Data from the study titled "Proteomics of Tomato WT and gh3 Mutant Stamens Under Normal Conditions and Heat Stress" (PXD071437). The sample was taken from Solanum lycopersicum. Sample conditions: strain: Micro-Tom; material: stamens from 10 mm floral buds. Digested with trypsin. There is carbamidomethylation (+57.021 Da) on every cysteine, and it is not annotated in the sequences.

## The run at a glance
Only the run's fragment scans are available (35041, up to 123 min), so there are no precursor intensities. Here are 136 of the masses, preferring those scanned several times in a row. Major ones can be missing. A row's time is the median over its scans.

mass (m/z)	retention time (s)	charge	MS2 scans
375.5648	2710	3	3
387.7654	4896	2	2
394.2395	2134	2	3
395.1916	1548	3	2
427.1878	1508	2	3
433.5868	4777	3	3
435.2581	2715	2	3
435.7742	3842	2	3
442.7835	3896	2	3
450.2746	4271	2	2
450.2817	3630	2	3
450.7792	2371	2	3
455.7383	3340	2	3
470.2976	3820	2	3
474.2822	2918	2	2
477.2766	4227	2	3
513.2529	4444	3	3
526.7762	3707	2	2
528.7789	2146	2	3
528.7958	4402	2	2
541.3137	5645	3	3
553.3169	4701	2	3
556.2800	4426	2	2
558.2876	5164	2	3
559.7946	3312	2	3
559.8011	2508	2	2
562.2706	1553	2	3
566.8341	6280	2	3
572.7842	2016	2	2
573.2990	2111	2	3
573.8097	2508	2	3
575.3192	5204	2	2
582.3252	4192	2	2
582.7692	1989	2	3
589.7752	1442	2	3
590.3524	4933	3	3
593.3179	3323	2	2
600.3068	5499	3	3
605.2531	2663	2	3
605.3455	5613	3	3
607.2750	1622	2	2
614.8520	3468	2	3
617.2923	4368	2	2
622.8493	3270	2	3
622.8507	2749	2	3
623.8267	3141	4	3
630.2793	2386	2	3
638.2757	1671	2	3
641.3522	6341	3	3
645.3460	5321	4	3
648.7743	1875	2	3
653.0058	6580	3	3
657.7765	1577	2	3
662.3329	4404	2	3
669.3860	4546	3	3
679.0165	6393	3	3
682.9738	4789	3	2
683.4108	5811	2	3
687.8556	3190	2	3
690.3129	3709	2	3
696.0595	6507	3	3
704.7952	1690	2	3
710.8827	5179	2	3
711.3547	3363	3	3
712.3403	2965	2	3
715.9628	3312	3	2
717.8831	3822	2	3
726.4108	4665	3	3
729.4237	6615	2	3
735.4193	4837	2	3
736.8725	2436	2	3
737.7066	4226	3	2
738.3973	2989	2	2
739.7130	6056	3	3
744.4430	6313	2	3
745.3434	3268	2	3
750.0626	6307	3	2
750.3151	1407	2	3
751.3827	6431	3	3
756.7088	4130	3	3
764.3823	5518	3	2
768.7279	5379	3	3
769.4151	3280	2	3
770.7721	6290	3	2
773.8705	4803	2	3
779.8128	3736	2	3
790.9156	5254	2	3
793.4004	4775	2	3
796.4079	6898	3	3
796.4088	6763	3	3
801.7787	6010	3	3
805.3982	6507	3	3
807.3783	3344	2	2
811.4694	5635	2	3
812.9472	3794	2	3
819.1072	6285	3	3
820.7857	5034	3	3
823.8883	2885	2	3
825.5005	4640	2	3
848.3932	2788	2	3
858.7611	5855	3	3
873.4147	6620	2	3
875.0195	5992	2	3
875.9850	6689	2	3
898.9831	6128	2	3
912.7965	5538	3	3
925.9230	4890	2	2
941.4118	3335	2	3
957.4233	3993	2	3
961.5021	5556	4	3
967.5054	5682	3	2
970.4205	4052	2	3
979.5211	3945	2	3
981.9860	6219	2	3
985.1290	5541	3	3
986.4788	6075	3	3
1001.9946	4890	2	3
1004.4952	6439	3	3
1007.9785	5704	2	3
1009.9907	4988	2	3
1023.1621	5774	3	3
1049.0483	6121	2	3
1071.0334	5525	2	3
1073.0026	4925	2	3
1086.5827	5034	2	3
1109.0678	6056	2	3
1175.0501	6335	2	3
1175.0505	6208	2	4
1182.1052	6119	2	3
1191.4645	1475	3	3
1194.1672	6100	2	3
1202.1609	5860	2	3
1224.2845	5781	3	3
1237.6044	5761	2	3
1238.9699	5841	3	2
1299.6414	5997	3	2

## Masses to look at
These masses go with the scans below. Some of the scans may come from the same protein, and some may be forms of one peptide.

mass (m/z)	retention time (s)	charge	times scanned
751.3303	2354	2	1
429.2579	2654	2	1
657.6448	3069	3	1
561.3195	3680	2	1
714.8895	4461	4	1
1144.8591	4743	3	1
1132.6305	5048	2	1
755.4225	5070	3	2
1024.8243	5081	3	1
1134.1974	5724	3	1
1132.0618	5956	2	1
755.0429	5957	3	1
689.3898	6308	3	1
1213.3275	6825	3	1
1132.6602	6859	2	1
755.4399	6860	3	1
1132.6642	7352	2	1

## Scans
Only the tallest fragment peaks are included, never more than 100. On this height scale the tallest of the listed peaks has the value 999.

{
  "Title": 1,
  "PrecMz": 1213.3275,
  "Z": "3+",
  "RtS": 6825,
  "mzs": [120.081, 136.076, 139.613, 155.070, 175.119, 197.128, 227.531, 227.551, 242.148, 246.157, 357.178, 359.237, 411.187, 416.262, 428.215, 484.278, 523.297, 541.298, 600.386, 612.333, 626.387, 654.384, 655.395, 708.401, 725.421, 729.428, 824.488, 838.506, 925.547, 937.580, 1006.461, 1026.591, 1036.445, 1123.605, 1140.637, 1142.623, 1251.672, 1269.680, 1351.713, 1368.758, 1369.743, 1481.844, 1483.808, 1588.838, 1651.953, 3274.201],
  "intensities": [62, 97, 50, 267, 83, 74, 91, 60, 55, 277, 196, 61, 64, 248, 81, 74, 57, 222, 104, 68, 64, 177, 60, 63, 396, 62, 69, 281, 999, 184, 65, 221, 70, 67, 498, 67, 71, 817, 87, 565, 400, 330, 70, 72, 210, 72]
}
Labelled peaks:
y1 +R: 175.119
y2 +A: 246.157
y3 +I: 359.237
y4 +G: 416.262
y6 +AL: 600.386
y7 +E: 729.428
y9 +PV: 925.547
y10 +T: 1026.591
y11 +N: 1140.637
y12 +E: 1269.680
y13 +V: 1368.758
y14 +L: 1481.844
y16 +GL: 1651.953
b5: 541.298
b6 +I: 654.384
b7 +A: 725.421
b8 +I: 838.506
b9 +V: 937.580
y11-NH3: 1123.605
y12-H2O: 1251.672
y13-NH3: 1351.713
y29-H2O++: 1483.808
b5-H2O: 523.297
b7-NH3: 708.401
a6: 626.387
int(PV): 197.128
int(LQ): 242.148
int(LQD): 357.178
int(QDIA): 428.215
imm(Y): 136.076
Best candidate: ALLQDIAIVTGAEYQATDLGLLVENTPVEALGIAR [0.99]
From: RuBisCO large subunit-binding protein subunit alpha, chloroplastic (LOC101266598, A0A3Q7J0I3)

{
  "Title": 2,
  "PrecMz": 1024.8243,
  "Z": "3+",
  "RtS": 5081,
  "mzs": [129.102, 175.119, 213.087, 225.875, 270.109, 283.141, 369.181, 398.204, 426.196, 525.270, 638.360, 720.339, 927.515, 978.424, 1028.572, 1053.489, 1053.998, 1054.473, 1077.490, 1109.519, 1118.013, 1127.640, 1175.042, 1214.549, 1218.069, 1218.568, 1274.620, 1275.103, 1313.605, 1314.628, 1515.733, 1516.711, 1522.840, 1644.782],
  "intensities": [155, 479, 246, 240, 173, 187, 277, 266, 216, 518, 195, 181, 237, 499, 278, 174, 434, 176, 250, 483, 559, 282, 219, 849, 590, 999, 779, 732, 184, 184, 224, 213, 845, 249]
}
Labelled peaks:
y1 +R: 175.119
y6: 720.339
y8 +EE: 978.424
y9 +V: 1077.490
y10 +H: 1214.549
y11 +V: 1313.605
y13 +TT: 1515.733
y14 +E: 1644.782
y19++: 1053.489
y20++ +E: 1118.013
y22++ +SI: 1218.069
y23++ +L: 1274.620
b4: 369.181
b5 +G: 426.196
b6 +V: 525.270
b7 +L: 638.360
a2: 129.102
a5: 398.204
int(PD): 213.087
int(GPD): 270.109
y22++ M+1: 1218.568
Best candidate: VGPDGVLSIESSSSLETTVHVEEGMEIDR [0.99]
From: RuBisCO large subunit-binding protein subunit alpha, chloroplastic (LOC101266598, A0A3Q7J0I3)

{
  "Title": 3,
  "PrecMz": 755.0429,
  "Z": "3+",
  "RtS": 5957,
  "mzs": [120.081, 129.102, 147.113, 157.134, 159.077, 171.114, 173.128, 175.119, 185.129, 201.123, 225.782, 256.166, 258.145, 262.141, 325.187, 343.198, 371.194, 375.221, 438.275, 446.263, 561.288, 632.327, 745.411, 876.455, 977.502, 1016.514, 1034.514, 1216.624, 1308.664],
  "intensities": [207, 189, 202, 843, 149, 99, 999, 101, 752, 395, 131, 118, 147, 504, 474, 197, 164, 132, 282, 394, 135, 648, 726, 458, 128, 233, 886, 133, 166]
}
Labelled peaks:
y1 +K: 147.113
y2 +D: 262.141
y3 +I: 375.221
y4 +A: 446.263
y5 +D: 561.288
y6 +A: 632.327
y7 +I: 745.411
y8 +M: 876.455
y9 +T: 977.502
y10 +G: 1034.514
b2 +AI: 185.129
b3 +A: 256.166
b4 +S: 343.198
y1-H2O: 129.102
y10-H2O: 1016.514
y12-H2O: 1216.624
b4-H2O: 325.187
b5-H2O: 438.275
a2: 157.134
int(AS): 159.077
int(IG): 171.114
int(SI-CO): 173.128
int(SI): 201.123
int(SIG): 258.145
int(IADA): 371.194
Best candidate: AIASISAGNDESIGTMIADAIDK [0.99]
From: RuBisCO large subunit-binding protein subunit alpha, chloroplastic (LOC101266598, A0A3Q7J0I3)

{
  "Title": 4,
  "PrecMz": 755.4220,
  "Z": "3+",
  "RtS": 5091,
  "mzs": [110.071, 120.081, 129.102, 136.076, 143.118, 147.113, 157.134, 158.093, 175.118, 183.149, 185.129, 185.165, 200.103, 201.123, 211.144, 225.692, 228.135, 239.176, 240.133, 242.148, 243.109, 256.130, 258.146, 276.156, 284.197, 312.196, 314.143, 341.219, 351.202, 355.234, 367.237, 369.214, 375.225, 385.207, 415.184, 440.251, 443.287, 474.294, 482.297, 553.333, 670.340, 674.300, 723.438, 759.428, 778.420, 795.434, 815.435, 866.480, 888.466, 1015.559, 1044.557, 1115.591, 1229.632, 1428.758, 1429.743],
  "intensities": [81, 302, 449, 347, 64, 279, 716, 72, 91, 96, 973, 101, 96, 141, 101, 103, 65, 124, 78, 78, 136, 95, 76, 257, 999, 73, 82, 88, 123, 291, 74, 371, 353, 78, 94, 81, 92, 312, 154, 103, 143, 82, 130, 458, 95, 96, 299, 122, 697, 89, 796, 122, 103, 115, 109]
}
Labelled peaks:
y1 +K: 147.113
y2 +E: 276.156
y3 +V: 375.225
y4 +V: 474.294
y7 +GEV: 759.428
y8 +E: 888.466
y10 +GV: 1044.557
y11 +A: 1115.591
y12 +N: 1229.632
b2 +AL: 185.129
b3 +V: 284.197
b4 +A: 355.234
b8: 723.438
y1-H2O: 129.102
y2-H2O: 258.146
y13-H2O++: 670.340
a2: 157.134
int(AQ): 200.103
int(SL): 201.123
int(AGV): 228.135
int(APA): 240.133
int(QN): 243.109
int(PAS): 256.130
int(AQN): 314.143
int(PASL): 369.214
int(GEVV): 385.207
int(VEGE): 415.184
int(PASLI): 482.297
int(PASLIA): 553.333
Best candidate: ALVAPASLIAQNAGVEGEVVVEK [0.99]
From: RuBisCO large subunit-binding protein subunit alpha, chloroplastic (LOC101266598, A0A3Q7J0I3)

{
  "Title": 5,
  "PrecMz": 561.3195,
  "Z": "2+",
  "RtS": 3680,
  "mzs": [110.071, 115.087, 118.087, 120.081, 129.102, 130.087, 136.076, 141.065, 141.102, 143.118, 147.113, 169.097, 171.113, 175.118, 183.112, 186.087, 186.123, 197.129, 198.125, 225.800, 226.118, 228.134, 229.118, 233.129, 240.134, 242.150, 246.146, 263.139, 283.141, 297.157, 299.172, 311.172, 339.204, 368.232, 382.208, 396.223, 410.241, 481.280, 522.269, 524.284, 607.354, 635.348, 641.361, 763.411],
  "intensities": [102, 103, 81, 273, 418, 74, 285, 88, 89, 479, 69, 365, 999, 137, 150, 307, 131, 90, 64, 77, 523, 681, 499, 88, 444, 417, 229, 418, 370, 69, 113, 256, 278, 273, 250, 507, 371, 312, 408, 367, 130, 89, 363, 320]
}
Labelled peaks:
y1 +V: 118.087
y2 +Q: 246.146
y6: 641.361
b2 +VA: 171.113
b3 +A: 242.150
b4 +P: 339.204
b5 +A: 410.241
b6 +A: 481.280
b9 +PQG: 763.411
y2-H2O: 228.134
y2-NH3: 229.118
a2: 143.118
int(AAP): 240.134
int(PQG): 283.141
int(APQ): 297.157
int(QGL): 299.172
int(AAPA): 311.172
int(PQGL): 396.223
int(PAAPQG): 522.269
int(PQGLQ): 524.284
Best candidate: VAAPAAPQGLQV [0.99]
From: RuBisCO large subunit-binding protein subunit alpha, chloroplastic (LOC101266598, A0A3Q7J0I3)

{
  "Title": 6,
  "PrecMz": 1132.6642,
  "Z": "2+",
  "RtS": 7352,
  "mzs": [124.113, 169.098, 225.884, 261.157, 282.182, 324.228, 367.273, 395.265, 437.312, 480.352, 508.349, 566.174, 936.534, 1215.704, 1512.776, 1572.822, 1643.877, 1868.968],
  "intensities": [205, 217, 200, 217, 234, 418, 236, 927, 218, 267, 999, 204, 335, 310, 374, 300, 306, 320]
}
Labelled peaks:
y2 +NK: 261.157
y12: 1215.704
y15 +EDI: 1572.822
y16 +A: 1643.877
b2 +AP: 169.098
b3 +L: 282.182
b4 +L: 395.265
b5 +I: 508.349
b9: 936.534
a4: 367.273
a5: 480.352
int(PLL): 324.228
int(PLLI): 437.312
Best candidate: APLLIIAEDITGEALATLVVNK [0.90]
From: RuBisCO large subunit-binding protein subunit alpha, chloroplastic (LOC101266598, A0A3Q7J0I3)

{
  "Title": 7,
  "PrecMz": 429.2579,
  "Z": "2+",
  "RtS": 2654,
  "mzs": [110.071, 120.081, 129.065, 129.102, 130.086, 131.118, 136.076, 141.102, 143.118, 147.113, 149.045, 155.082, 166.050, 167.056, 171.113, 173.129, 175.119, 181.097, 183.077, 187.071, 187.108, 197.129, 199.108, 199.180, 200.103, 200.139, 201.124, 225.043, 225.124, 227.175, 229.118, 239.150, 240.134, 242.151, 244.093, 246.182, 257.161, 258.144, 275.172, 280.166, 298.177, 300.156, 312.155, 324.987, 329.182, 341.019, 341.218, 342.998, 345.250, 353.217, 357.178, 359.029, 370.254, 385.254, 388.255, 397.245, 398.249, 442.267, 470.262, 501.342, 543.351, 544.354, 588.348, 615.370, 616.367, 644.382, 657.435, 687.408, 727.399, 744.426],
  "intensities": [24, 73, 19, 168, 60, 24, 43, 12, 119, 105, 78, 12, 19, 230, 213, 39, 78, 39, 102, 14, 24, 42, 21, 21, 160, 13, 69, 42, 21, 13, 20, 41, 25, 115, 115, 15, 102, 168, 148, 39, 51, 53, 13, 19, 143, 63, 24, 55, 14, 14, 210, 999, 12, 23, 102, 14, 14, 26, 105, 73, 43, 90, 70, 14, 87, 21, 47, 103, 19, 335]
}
Labelled peaks:
y1 +K: 147.113
y2 +Q: 275.172
y3 +I: 388.255
y4 +I: 501.342
y5 +D: 616.367
y6 +A: 687.408
y7 +G: 744.426
b2 +LG: 171.113
b3 +A: 242.151
b4 +D: 357.178
b5 +I: 470.262
y1-H2O: 129.102
y1-NH3: 130.086
y2-H2O: 257.161
y2-NH3: 258.144
y7-NH3: 727.399
a2: 143.118
a4: 329.182
a5: 442.267
int(GAD): 244.093
int(ADI): 300.156
Best candidate: LGADIIQK [0.99]
From: RuBisCO large subunit-binding protein subunit alpha, chloroplastic (LOC101266598, A0A3Q7J0I3)

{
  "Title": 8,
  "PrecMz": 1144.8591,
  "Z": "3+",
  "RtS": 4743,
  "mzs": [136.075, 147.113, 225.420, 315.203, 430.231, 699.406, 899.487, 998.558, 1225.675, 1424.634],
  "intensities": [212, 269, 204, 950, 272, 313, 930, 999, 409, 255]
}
Labelled peaks:
y1 +K: 147.113
y3 +PA: 315.203
y4 +D: 430.231
y7 +GVI: 699.406
y9 +EA: 899.487
y10 +V: 998.558
y12 +NL: 1225.675
b12: 1424.634
imm(Y): 136.075
Best candidate: VKEAEWEM[+15.9949]GYNAM[+15.9949]TDQYENLVEAGVIDPAK [0.90]
From: RuBisCO large subunit-binding protein subunit alpha, chloroplastic (LOC101266598, A0A3Q7J0I3)

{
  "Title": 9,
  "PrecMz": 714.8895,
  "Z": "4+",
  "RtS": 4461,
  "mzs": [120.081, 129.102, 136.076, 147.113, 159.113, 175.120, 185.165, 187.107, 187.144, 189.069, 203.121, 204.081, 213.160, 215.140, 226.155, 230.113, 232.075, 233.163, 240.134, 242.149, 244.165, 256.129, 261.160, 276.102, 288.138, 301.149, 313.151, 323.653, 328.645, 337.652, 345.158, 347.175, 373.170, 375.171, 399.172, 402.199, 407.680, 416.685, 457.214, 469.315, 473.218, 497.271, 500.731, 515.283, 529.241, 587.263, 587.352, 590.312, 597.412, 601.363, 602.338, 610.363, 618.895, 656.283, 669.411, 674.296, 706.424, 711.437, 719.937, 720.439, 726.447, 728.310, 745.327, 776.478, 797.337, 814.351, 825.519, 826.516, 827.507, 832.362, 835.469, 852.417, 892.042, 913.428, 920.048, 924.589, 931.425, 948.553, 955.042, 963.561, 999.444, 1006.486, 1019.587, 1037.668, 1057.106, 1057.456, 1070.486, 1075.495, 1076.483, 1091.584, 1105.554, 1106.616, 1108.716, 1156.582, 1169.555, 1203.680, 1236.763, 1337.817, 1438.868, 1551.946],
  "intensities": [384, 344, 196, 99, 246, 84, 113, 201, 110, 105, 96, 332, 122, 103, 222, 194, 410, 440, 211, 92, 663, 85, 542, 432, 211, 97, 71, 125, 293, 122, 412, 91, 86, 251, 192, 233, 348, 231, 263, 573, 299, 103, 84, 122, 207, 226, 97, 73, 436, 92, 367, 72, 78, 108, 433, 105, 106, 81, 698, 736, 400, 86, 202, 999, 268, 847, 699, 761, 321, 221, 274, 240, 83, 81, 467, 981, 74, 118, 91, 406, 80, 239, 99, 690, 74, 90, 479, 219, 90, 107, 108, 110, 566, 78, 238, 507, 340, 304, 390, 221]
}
Labelled peaks:
y1 +K: 147.113
y2 +P: 244.165
y4 +PK: 469.315
y5 +K: 597.412
y6 +E: 726.447
y7 +V: 825.519
y8 +V: 924.589
y9 +I: 1037.668
y10 +A: 1108.716
y11 +Q: 1236.763
y11++: 618.895
y12 +T: 1337.817
y12++: 669.411
y13 +T: 1438.868
y13++: 719.937
y14 +L: 1551.946
y14++: 776.478
y17++ +GMV: 920.048
y18++ +S: 963.561
b2 +CA: 232.075
b3 +L: 345.158
b4 +Q: 473.218
b5 +N: 587.263
b6 +S: 674.296
b7 +A: 745.327
b8 +S: 832.362
b9 +V: 931.425
b11 +SG: 1075.495
y1-H2O: 129.102
y2-H2O: 226.155
y18-NH3++: 955.042
b6-H2O: 656.283
b7-NH3: 728.310
b8-H2O: 814.351
b9-H2O: 913.428
a2: 204.081
int(SV-CO): 159.113
int(VL-CO): 185.165
int(SV): 187.107
int(LT-CO): 187.144
int(GM): 189.069
int(VL): 213.160
int(LT): 215.140
int(TQ): 230.113
int(LQ): 242.149
int(SGM): 276.102
int(GMV): 288.138
int(TQA): 301.149
int(VSGM): 375.171
int(TTQA): 402.199
y13++ M+1: 720.439
Best candidate: CALQNSASVSGMVLTTQAIVVEKPKPK [0.99]
From: RuBisCO large subunit-binding protein subunit alpha, chloroplastic (LOC101266598, A0A3Q7J0I3)

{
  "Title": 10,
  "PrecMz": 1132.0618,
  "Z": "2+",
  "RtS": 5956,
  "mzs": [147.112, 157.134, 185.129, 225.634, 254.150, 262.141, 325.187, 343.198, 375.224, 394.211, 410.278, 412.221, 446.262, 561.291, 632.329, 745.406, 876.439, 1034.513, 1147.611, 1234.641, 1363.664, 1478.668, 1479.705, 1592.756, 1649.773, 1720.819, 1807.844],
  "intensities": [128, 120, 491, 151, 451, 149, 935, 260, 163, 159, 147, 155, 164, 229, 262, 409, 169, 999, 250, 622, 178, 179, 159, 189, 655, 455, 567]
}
Same neutral mass as scan 3, at another charge and at about the same time. Shared peaks include scan 3's y2, y3, y4, y5, y6, y7, y8 and y10.
Labelled peaks:
y1 +K: 147.112
y2 +D: 262.141
y3 +I: 375.224
y4 +A: 446.262
y5 +D: 561.291
y6 +A: 632.329
y7 +I: 745.406
y8 +M: 876.439
y10 +GT: 1034.513
y11 +I: 1147.611
y12 +S: 1234.641
y13 +E: 1363.664
y15 +ND: 1592.756
y16 +G: 1649.773
y17 +A: 1720.819
y18 +S: 1807.844
b2 +AI: 185.129
b4 +AS: 343.198
b4-H2O: 325.187
a2: 157.134
Best candidate: AIASISAGNDESIGTMIADAIDK [0.99]
From: RuBisCO large subunit-binding protein subunit alpha, chloroplastic (LOC101266598, A0A3Q7J0I3)

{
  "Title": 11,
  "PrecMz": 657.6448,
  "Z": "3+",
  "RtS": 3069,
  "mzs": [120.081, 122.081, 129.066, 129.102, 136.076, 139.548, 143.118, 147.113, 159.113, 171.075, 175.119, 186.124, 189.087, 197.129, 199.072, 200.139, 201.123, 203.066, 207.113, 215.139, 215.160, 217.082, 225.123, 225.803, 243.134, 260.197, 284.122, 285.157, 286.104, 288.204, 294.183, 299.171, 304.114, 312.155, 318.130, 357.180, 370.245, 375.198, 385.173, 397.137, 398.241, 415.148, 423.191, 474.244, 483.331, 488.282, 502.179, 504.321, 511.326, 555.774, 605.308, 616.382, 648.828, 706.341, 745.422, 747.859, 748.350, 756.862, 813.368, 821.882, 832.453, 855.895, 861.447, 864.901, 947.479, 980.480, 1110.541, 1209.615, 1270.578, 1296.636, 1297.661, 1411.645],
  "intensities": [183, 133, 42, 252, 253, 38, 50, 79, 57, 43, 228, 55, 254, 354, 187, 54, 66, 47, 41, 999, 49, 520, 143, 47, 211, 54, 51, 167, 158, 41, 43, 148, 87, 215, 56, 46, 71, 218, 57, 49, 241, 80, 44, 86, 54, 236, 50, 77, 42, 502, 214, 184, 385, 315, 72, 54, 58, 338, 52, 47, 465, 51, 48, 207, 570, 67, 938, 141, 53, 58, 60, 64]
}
Labelled peaks:
y1 +R: 175.119
y3 +AE: 375.198
y4 +L: 488.282
y5 +K: 616.382
y6 +E: 745.422
y7 +S: 832.453
y8 +D: 947.479
y8++: 474.244
y9 +Y: 1110.541
y9++: 555.774
y10 +V: 1209.615
y10++: 605.308
y11 +S: 1296.636
y11++: 648.828
y12++ +D: 706.341
y13++ +T: 756.862
y15++ +SE: 864.901
b2 +EL: 243.134
y13-H2O++: 747.859
y13-NH3++: 748.350
y15-H2O++: 855.895
b2-H2O: 225.123
b3-H2O: 312.155
a2: 215.139
int(SE-CO): 189.087
int(SE-H2O): 199.072
int(LS): 201.123
int(DS): 203.066
int(SE): 217.082
int(TDS-H2O): 286.104
int(TDS): 304.114
int(SET): 318.130
imm(Y): 136.076
Best candidate: ELSETDSVYDSEKLAER [0.99]
From: RuBisCO large subunit-binding protein subunit alpha, chloroplastic (LOC101266598, A0A3Q7J0I3)

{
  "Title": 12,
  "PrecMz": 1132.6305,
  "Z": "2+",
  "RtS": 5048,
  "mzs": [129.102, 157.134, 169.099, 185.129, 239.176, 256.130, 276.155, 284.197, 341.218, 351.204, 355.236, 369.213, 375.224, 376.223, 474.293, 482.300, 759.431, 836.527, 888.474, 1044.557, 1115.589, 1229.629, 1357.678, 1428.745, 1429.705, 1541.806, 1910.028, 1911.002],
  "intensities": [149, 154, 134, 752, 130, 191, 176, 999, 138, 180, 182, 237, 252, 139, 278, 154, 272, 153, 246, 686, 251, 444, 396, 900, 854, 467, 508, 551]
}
Same neutral mass as scan 4, at another charge. The peaks in common include that scan's y2, y3, y4, y7, y8, y10, y11 and y12.
Labelled peaks:
y2 +EK: 276.155
y3 +V: 375.224
y4 +V: 474.293
y7 +GEV: 759.431
y8 +E: 888.474
y10 +GV: 1044.557
y11 +A: 1115.589
y12 +N: 1229.629
y13 +Q: 1357.678
y14 +A: 1428.745
y15 +I: 1541.806
y19: 1910.028
b2 +AL: 185.129
b3 +V: 284.197
b4 +A: 355.236
b9: 836.527
y1-H2O: 129.102
a2: 157.134
int(AP): 169.099
int(PAS): 256.130
int(PASL): 369.213
int(PASLI): 482.300
Best candidate: ALVAPASLIAQNAGVEGEVVVEK [0.99]
From: RuBisCO large subunit-binding protein subunit alpha, chloroplastic (LOC101266598, A0A3Q7J0I3)

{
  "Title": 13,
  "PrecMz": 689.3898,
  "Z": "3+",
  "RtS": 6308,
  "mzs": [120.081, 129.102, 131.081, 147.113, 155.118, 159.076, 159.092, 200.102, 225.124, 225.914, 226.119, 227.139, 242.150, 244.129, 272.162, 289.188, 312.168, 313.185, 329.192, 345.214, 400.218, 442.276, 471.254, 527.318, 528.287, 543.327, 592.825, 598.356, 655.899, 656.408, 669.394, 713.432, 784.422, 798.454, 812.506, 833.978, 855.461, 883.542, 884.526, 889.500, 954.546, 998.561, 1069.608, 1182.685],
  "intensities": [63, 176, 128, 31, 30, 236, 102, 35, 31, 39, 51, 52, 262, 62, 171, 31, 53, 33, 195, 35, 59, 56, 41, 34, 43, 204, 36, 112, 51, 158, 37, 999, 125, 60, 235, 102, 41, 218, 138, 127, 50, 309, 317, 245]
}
Labelled peaks:
y3 +GPR: 329.192
y4 +L: 442.276
y5 +T: 543.327
y6 +L: 656.408
y7 +G: 713.432
y8 +V: 812.506
y9 +A: 883.542
y10 +D: 998.561
y11 +A: 1069.608
y12 +L: 1182.685
y13++ +K: 655.899
y16++ +GID: 798.454
y17++ +A: 833.978
y19++ +LQ: 954.546
b2 +SA: 159.076
b3 +L: 272.162
b4 +Q: 400.218
b5 +A: 471.254
b6 +G: 528.287
y3-NH3: 312.168
b19-NH3++: 889.500
a2: 131.081
int(QA): 200.102
int(LQ): 242.150
int(DK): 244.129
int(ALQ): 313.185
Best candidate: SALQAGIDKLADAVGLTLGPR [0.99]
From: RuBisCO large subunit-binding protein subunit alpha, chloroplastic (LOC101266598, A0A3Q7J0I3)

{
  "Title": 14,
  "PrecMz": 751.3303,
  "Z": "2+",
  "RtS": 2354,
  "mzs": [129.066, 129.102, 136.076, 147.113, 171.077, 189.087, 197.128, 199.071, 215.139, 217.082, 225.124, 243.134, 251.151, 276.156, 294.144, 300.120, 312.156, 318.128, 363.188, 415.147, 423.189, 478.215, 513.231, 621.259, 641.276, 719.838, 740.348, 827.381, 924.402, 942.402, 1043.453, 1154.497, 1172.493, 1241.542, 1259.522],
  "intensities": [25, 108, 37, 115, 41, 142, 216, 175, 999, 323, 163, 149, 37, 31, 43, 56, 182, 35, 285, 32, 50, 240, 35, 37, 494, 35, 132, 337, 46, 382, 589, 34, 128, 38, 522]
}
Relative to scan 11, the neutral mass is about 469.27 Da lighter. The peaks in common include that scan's b2. Shifted by that mass: scan 11's y5 to 147.113 (y1 here), y6 to 276.156 (y2 here), y7 to 363.188 (y3 here), y8 to 478.215 (y4 here), y9 to 641.276 (y5 here).
Labelled peaks:
y1 +K: 147.113
y2 +E: 276.156
y3 +S: 363.188
y4 +D: 478.215
y5 +Y: 641.276
y6 +V: 740.348
y7 +S: 827.381
y8 +D: 942.402
y9 +T: 1043.453
y10 +E: 1172.493
y11 +S: 1259.522
b2 +EL: 243.134
y1-H2O: 129.102
y8-H2O: 924.402
y9-H2O++: 513.231
y10-H2O: 1154.497
y11-H2O++: 621.259
b2-H2O: 225.124
b3-H2O: 312.156
a2: 215.139
int(SE-CO): 189.087
int(SE-H2O): 199.071
int(SE): 217.082
int(SET-H2O): 300.120
int(SET): 318.128
imm(Y): 136.076
Best candidate: ELSETDSVYDSEK [0.99]
From: RuBisCO large subunit-binding protein subunit alpha, chloroplastic (LOC101266598, A0A3Q7J0I3)

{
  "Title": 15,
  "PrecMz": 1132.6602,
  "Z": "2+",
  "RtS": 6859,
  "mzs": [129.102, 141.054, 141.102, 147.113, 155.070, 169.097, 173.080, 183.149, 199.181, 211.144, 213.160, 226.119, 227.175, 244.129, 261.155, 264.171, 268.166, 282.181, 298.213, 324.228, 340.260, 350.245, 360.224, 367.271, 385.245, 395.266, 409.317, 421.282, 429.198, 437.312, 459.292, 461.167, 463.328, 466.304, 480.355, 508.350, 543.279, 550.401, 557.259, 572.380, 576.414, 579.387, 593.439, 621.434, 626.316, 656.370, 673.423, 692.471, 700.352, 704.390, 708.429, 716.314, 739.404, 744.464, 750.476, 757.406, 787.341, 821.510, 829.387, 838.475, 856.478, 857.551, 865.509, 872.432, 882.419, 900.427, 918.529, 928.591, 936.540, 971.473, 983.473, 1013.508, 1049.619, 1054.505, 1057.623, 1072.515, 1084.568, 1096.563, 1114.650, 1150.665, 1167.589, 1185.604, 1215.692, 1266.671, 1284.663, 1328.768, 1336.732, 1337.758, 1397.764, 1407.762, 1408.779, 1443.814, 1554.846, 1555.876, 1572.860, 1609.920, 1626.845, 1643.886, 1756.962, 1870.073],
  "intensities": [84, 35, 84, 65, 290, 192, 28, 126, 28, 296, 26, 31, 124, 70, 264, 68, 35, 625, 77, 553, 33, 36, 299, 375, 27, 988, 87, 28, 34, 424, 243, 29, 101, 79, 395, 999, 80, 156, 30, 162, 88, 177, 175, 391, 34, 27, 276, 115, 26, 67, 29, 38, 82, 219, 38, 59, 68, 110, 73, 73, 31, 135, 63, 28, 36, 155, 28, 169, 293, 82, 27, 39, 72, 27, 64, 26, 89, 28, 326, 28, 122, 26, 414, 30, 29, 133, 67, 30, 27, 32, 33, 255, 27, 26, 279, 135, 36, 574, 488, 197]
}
The same precursor as scan 6, but 8 min earlier. Recurring here: that scan's b2, b3, b4, b5, b9, y2, y12 and y16.
Labelled peaks:
y1 +K: 147.113
y2 +N: 261.155
y3 +V: 360.224
y4 +V: 459.292
y5 +L: 572.380
y6 +T: 673.423
y7 +A: 744.464
y8 +L: 857.551
y9 +A: 928.591
y10 +E: 1057.623
y11 +G: 1114.650
y12 +T: 1215.692
y13 +I: 1328.768
y14 +D: 1443.814
y15 +E: 1572.860
y16 +A: 1643.886
y17 +I: 1756.962
y18 +I: 1870.073
b2 +AP: 169.097
b3 +L: 282.181
b4 +L: 395.266
b5 +I: 508.350
b6 +I: 621.434
b7 +A: 692.471
b8 +E: 821.510
b9 +D: 936.540
b10 +I: 1049.619
b11 +T: 1150.665
b13 +GE: 1336.732
b14 +A: 1407.762
y1-H2O: 129.102
y2-NH3: 244.129
y13-NH3++: 656.370
y15-H2O: 1554.846
y16-NH3: 1626.845
b3-H2O: 264.171
b9-H2O: 918.529
a2: 141.102
a4: 367.271
a5: 480.355
a6: 593.439
int(PL-CO): 183.149
int(LL-CO): 199.181
int(PL): 211.144
int(LV): 213.160
int(LL): 227.175
int(IIA): 298.213
int(PLL): 324.228
int(LLI): 340.260
int(ATLV): 385.245
int(IAED): 429.198
int(PLLI): 437.312
Best candidate: APLLIIAEDITGEALATLVVNK [0.99]
From: RuBisCO large subunit-binding protein subunit alpha, chloroplastic (LOC101266598, A0A3Q7J0I3)

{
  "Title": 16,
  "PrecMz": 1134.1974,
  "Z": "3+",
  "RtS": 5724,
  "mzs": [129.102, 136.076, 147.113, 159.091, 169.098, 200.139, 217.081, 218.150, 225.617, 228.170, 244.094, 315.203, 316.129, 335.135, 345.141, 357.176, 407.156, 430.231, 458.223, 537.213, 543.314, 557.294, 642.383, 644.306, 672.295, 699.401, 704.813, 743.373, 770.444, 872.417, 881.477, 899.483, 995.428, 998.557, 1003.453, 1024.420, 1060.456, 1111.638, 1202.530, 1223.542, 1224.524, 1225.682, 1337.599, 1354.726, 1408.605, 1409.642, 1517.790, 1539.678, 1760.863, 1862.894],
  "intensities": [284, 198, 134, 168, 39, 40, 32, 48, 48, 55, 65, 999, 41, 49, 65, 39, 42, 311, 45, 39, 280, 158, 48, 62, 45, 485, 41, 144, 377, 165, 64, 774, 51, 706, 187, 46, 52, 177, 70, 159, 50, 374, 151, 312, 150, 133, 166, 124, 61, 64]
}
Relative to scan 8, the neutral mass is about 31.99 Da lighter. Recurring here: that scan's y1, y3, y4, y7, y9, y10 and y12.
Labelled peaks:
y1 +K: 147.113
y2 +A: 218.150
y3 +P: 315.203
y4 +D: 430.231
y5 +I: 543.314
y6 +V: 642.383
y7 +G: 699.401
y8 +A: 770.444
y9 +E: 899.483
y10 +V: 998.557
y11 +L: 1111.638
y12 +N: 1225.682
y13 +E: 1354.726
y14 +Y: 1517.790
y16 +DQ: 1760.863
b2 +VK: 228.170
b5 +EAE: 557.294
b6 +W: 743.373
b7 +E: 872.417
b8 +M: 1003.453
b10 +GY: 1223.542
b11 +N: 1337.599
b12++ +A: 704.813
b13 +M: 1539.678
y1-H2O: 129.102
y2-H2O: 200.139
y9-H2O: 881.477
int(PA): 169.098
int(TD): 217.081
int(DQ): 244.094
int(EW): 316.129
int(GYN): 335.135
int(TDQ): 345.141
int(ENL): 357.176
int(DQY): 407.156
int(KEAE): 458.223
imm(Y): 136.076
imm(W): 159.091
Best candidate: VKEAEWEMGYNAMTDQYENLVEAGVIDPAK [0.99]
From: RuBisCO large subunit-binding protein subunit alpha, chloroplastic (LOC101266598, A0A3Q7J0I3)

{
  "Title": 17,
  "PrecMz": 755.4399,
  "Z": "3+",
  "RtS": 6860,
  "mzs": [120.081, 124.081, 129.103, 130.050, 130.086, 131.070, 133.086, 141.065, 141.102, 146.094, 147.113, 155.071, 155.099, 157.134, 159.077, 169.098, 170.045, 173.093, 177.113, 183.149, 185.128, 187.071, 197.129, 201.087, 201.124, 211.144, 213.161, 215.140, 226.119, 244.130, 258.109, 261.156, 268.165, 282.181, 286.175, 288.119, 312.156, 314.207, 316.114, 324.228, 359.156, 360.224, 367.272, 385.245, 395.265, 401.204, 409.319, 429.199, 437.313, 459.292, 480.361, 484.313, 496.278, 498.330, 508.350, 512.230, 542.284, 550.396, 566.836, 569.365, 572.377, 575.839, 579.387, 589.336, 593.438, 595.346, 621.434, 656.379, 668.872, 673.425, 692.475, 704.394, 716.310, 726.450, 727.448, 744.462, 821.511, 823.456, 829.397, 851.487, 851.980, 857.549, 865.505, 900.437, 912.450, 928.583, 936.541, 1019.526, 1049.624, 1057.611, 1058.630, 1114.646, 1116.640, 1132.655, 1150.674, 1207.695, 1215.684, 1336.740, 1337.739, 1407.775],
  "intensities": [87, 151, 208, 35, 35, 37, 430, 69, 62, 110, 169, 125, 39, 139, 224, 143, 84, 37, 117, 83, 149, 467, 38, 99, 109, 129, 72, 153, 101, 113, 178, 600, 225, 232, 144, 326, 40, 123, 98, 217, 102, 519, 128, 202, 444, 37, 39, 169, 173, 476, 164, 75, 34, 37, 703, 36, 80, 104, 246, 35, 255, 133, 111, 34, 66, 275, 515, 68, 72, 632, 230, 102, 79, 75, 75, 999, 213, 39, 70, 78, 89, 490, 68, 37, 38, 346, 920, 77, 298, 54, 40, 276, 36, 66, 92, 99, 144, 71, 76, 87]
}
The same neutral mass as scan 15, at another charge and at about the same time. The peaks in common include that scan's y4, y5, y6, y7, y8, y9, y11 and y12.
Labelled peaks:
y1 +K: 147.113
y2 +N: 261.156
y3 +V: 360.224
y4 +V: 459.292
y5 +L: 572.377
y6 +T: 673.425
y7 +A: 744.462
y8 +L: 857.549
y9 +A: 928.583
y11 +GE: 1114.646
y12 +T: 1215.684
b2 +AP: 169.098
b3 +L: 282.181
b4 +L: 395.265
b5 +I: 508.350
b6 +I: 621.434
b7 +A: 692.475
b8 +E: 821.511
b9 +D: 936.541
b10 +I: 1049.624
b11 +T: 1150.674
b12 +G: 1207.695
b13 +E: 1336.740
b14 +A: 1407.775
y1-H2O: 129.103
y1-NH3: 130.086
y2-NH3: 244.130
y7-H2O: 726.450
y13-NH3++: 656.379
b11-H2O: 1132.655
a2: 141.102
a4: 367.272
a6: 593.438
int(TG-H2O): 141.065
int(IA-CO): 157.134
int(TG): 159.077
int(AT): 173.093
int(PL-CO): 183.149
int(IA): 185.128
int(GE): 187.071
int(IT-H2O): 197.129
int(AE): 201.087
int(PL): 211.144
int(LV): 213.161
int(IT): 215.140
int(GEA): 258.109
int(LAT-H2O): 268.165
int(LAT): 286.175
int(TGE): 288.119
int(TLV): 314.207
int(AED): 316.114
int(PLL): 324.228
int(TGEA): 359.156
int(ATLV): 385.245
int(ITGE): 401.204
int(IAED): 429.199
int(PLLI): 437.313
int(PLLII): 550.396
b13 M+1: 1337.739
Best candidate: APLLIIAEDITGEALATLVVNK [0.98]
From: RuBisCO large subunit-binding protein subunit alpha, chloroplastic (LOC101266598, A0A3Q7J0I3)

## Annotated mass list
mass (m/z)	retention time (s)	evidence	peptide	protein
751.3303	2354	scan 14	ELSETDSVYDSEK	RuBisCO large subunit-binding protein subunit alpha, chloroplastic (A0A3Q7J0I3)
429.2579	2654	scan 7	LGADIIQK	RuBisCO large subunit-binding protein subunit alpha, chloroplastic (A0A3Q7J0I3)
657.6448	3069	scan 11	ELSETDSVYDSEKLAER	RuBisCO large subunit-binding protein subunit alpha, chloroplastic (A0A3Q7J0I3)
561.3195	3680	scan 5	VAAPAAPQGLQV	RuBisCO large subunit-binding protein subunit alpha, chloroplastic (A0A3Q7J0I3)
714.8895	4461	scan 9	CALQNSASVSGMVLTTQAIVVEKPKPK	RuBisCO large subunit-binding protein subunit alpha, chloroplastic (A0A3Q7J0I3)
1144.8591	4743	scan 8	VKEAEWEM[+15.9949]GYNAM[+15.9949]TDQYENLVEAGVIDPAK	RuBisCO large subunit-binding protein subunit alpha, chloroplastic (A0A3Q7J0I3)
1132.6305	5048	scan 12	ALVAPASLIAQNAGVEGEVVVEK	RuBisCO large subunit-binding protein subunit alpha, chloroplastic (A0A3Q7J0I3)
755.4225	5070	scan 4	ALVAPASLIAQNAGVEGEVVVEK	RuBisCO large subunit-binding protein subunit alpha, chloroplastic (A0A3Q7J0I3)
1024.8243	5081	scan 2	VGPDGVLSIESSSSLETTVHVEEGMEIDR	RuBisCO large subunit-binding protein subunit alpha, chloroplastic (A0A3Q7J0I3)
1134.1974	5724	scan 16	VKEAEWEMGYNAMTDQYENLVEAGVIDPAK	RuBisCO large subunit-binding protein subunit alpha, chloroplastic (A0A3Q7J0I3)
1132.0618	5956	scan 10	AIASISAGNDESIGTMIADAIDK	RuBisCO large subunit-binding protein subunit alpha, chloroplastic (A0A3Q7J0I3)
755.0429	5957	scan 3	AIASISAGNDESIGTMIADAIDK	RuBisCO large subunit-binding protein subunit alpha, chloroplastic (A0A3Q7J0I3)
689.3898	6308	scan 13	SALQAGIDKLADAVGLTLGPR	RuBisCO large subunit-binding protein subunit alpha, chloroplastic (A0A3Q7J0I3)
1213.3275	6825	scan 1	ALLQDIAIVTGAEYQATDLGLLVENTPVEALGIAR	RuBisCO large subunit-binding protein subunit alpha, chloroplastic (A0A3Q7J0I3)
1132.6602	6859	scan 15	APLLIIAEDITGEALATLVVNK	RuBisCO large subunit-binding protein subunit alpha, chloroplastic (A0A3Q7J0I3)
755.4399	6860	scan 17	APLLIIAEDITGEALATLVVNK	RuBisCO large subunit-binding protein subunit alpha, chloroplastic (A0A3Q7J0I3)
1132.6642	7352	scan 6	APLLIIAEDITGEALATLVVNK	RuBisCO large subunit-binding protein subunit alpha, chloroplastic (A0A3Q7J0I3)

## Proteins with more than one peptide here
- Scans 1, 2, 3, 4, 5, 6, 7, 8, 9, 10, 11, 12, 13, 14, 15, 16 and 17: 12 peptides of RuBisCO large subunit-binding protein subunit alpha, chloroplastic (LOC101266598, A0A3Q7J0I3). These scans cover residues 61-81, 192-243, 291-312, 333-367, 398-414, 486-546 and 550-588 of its 588 residues.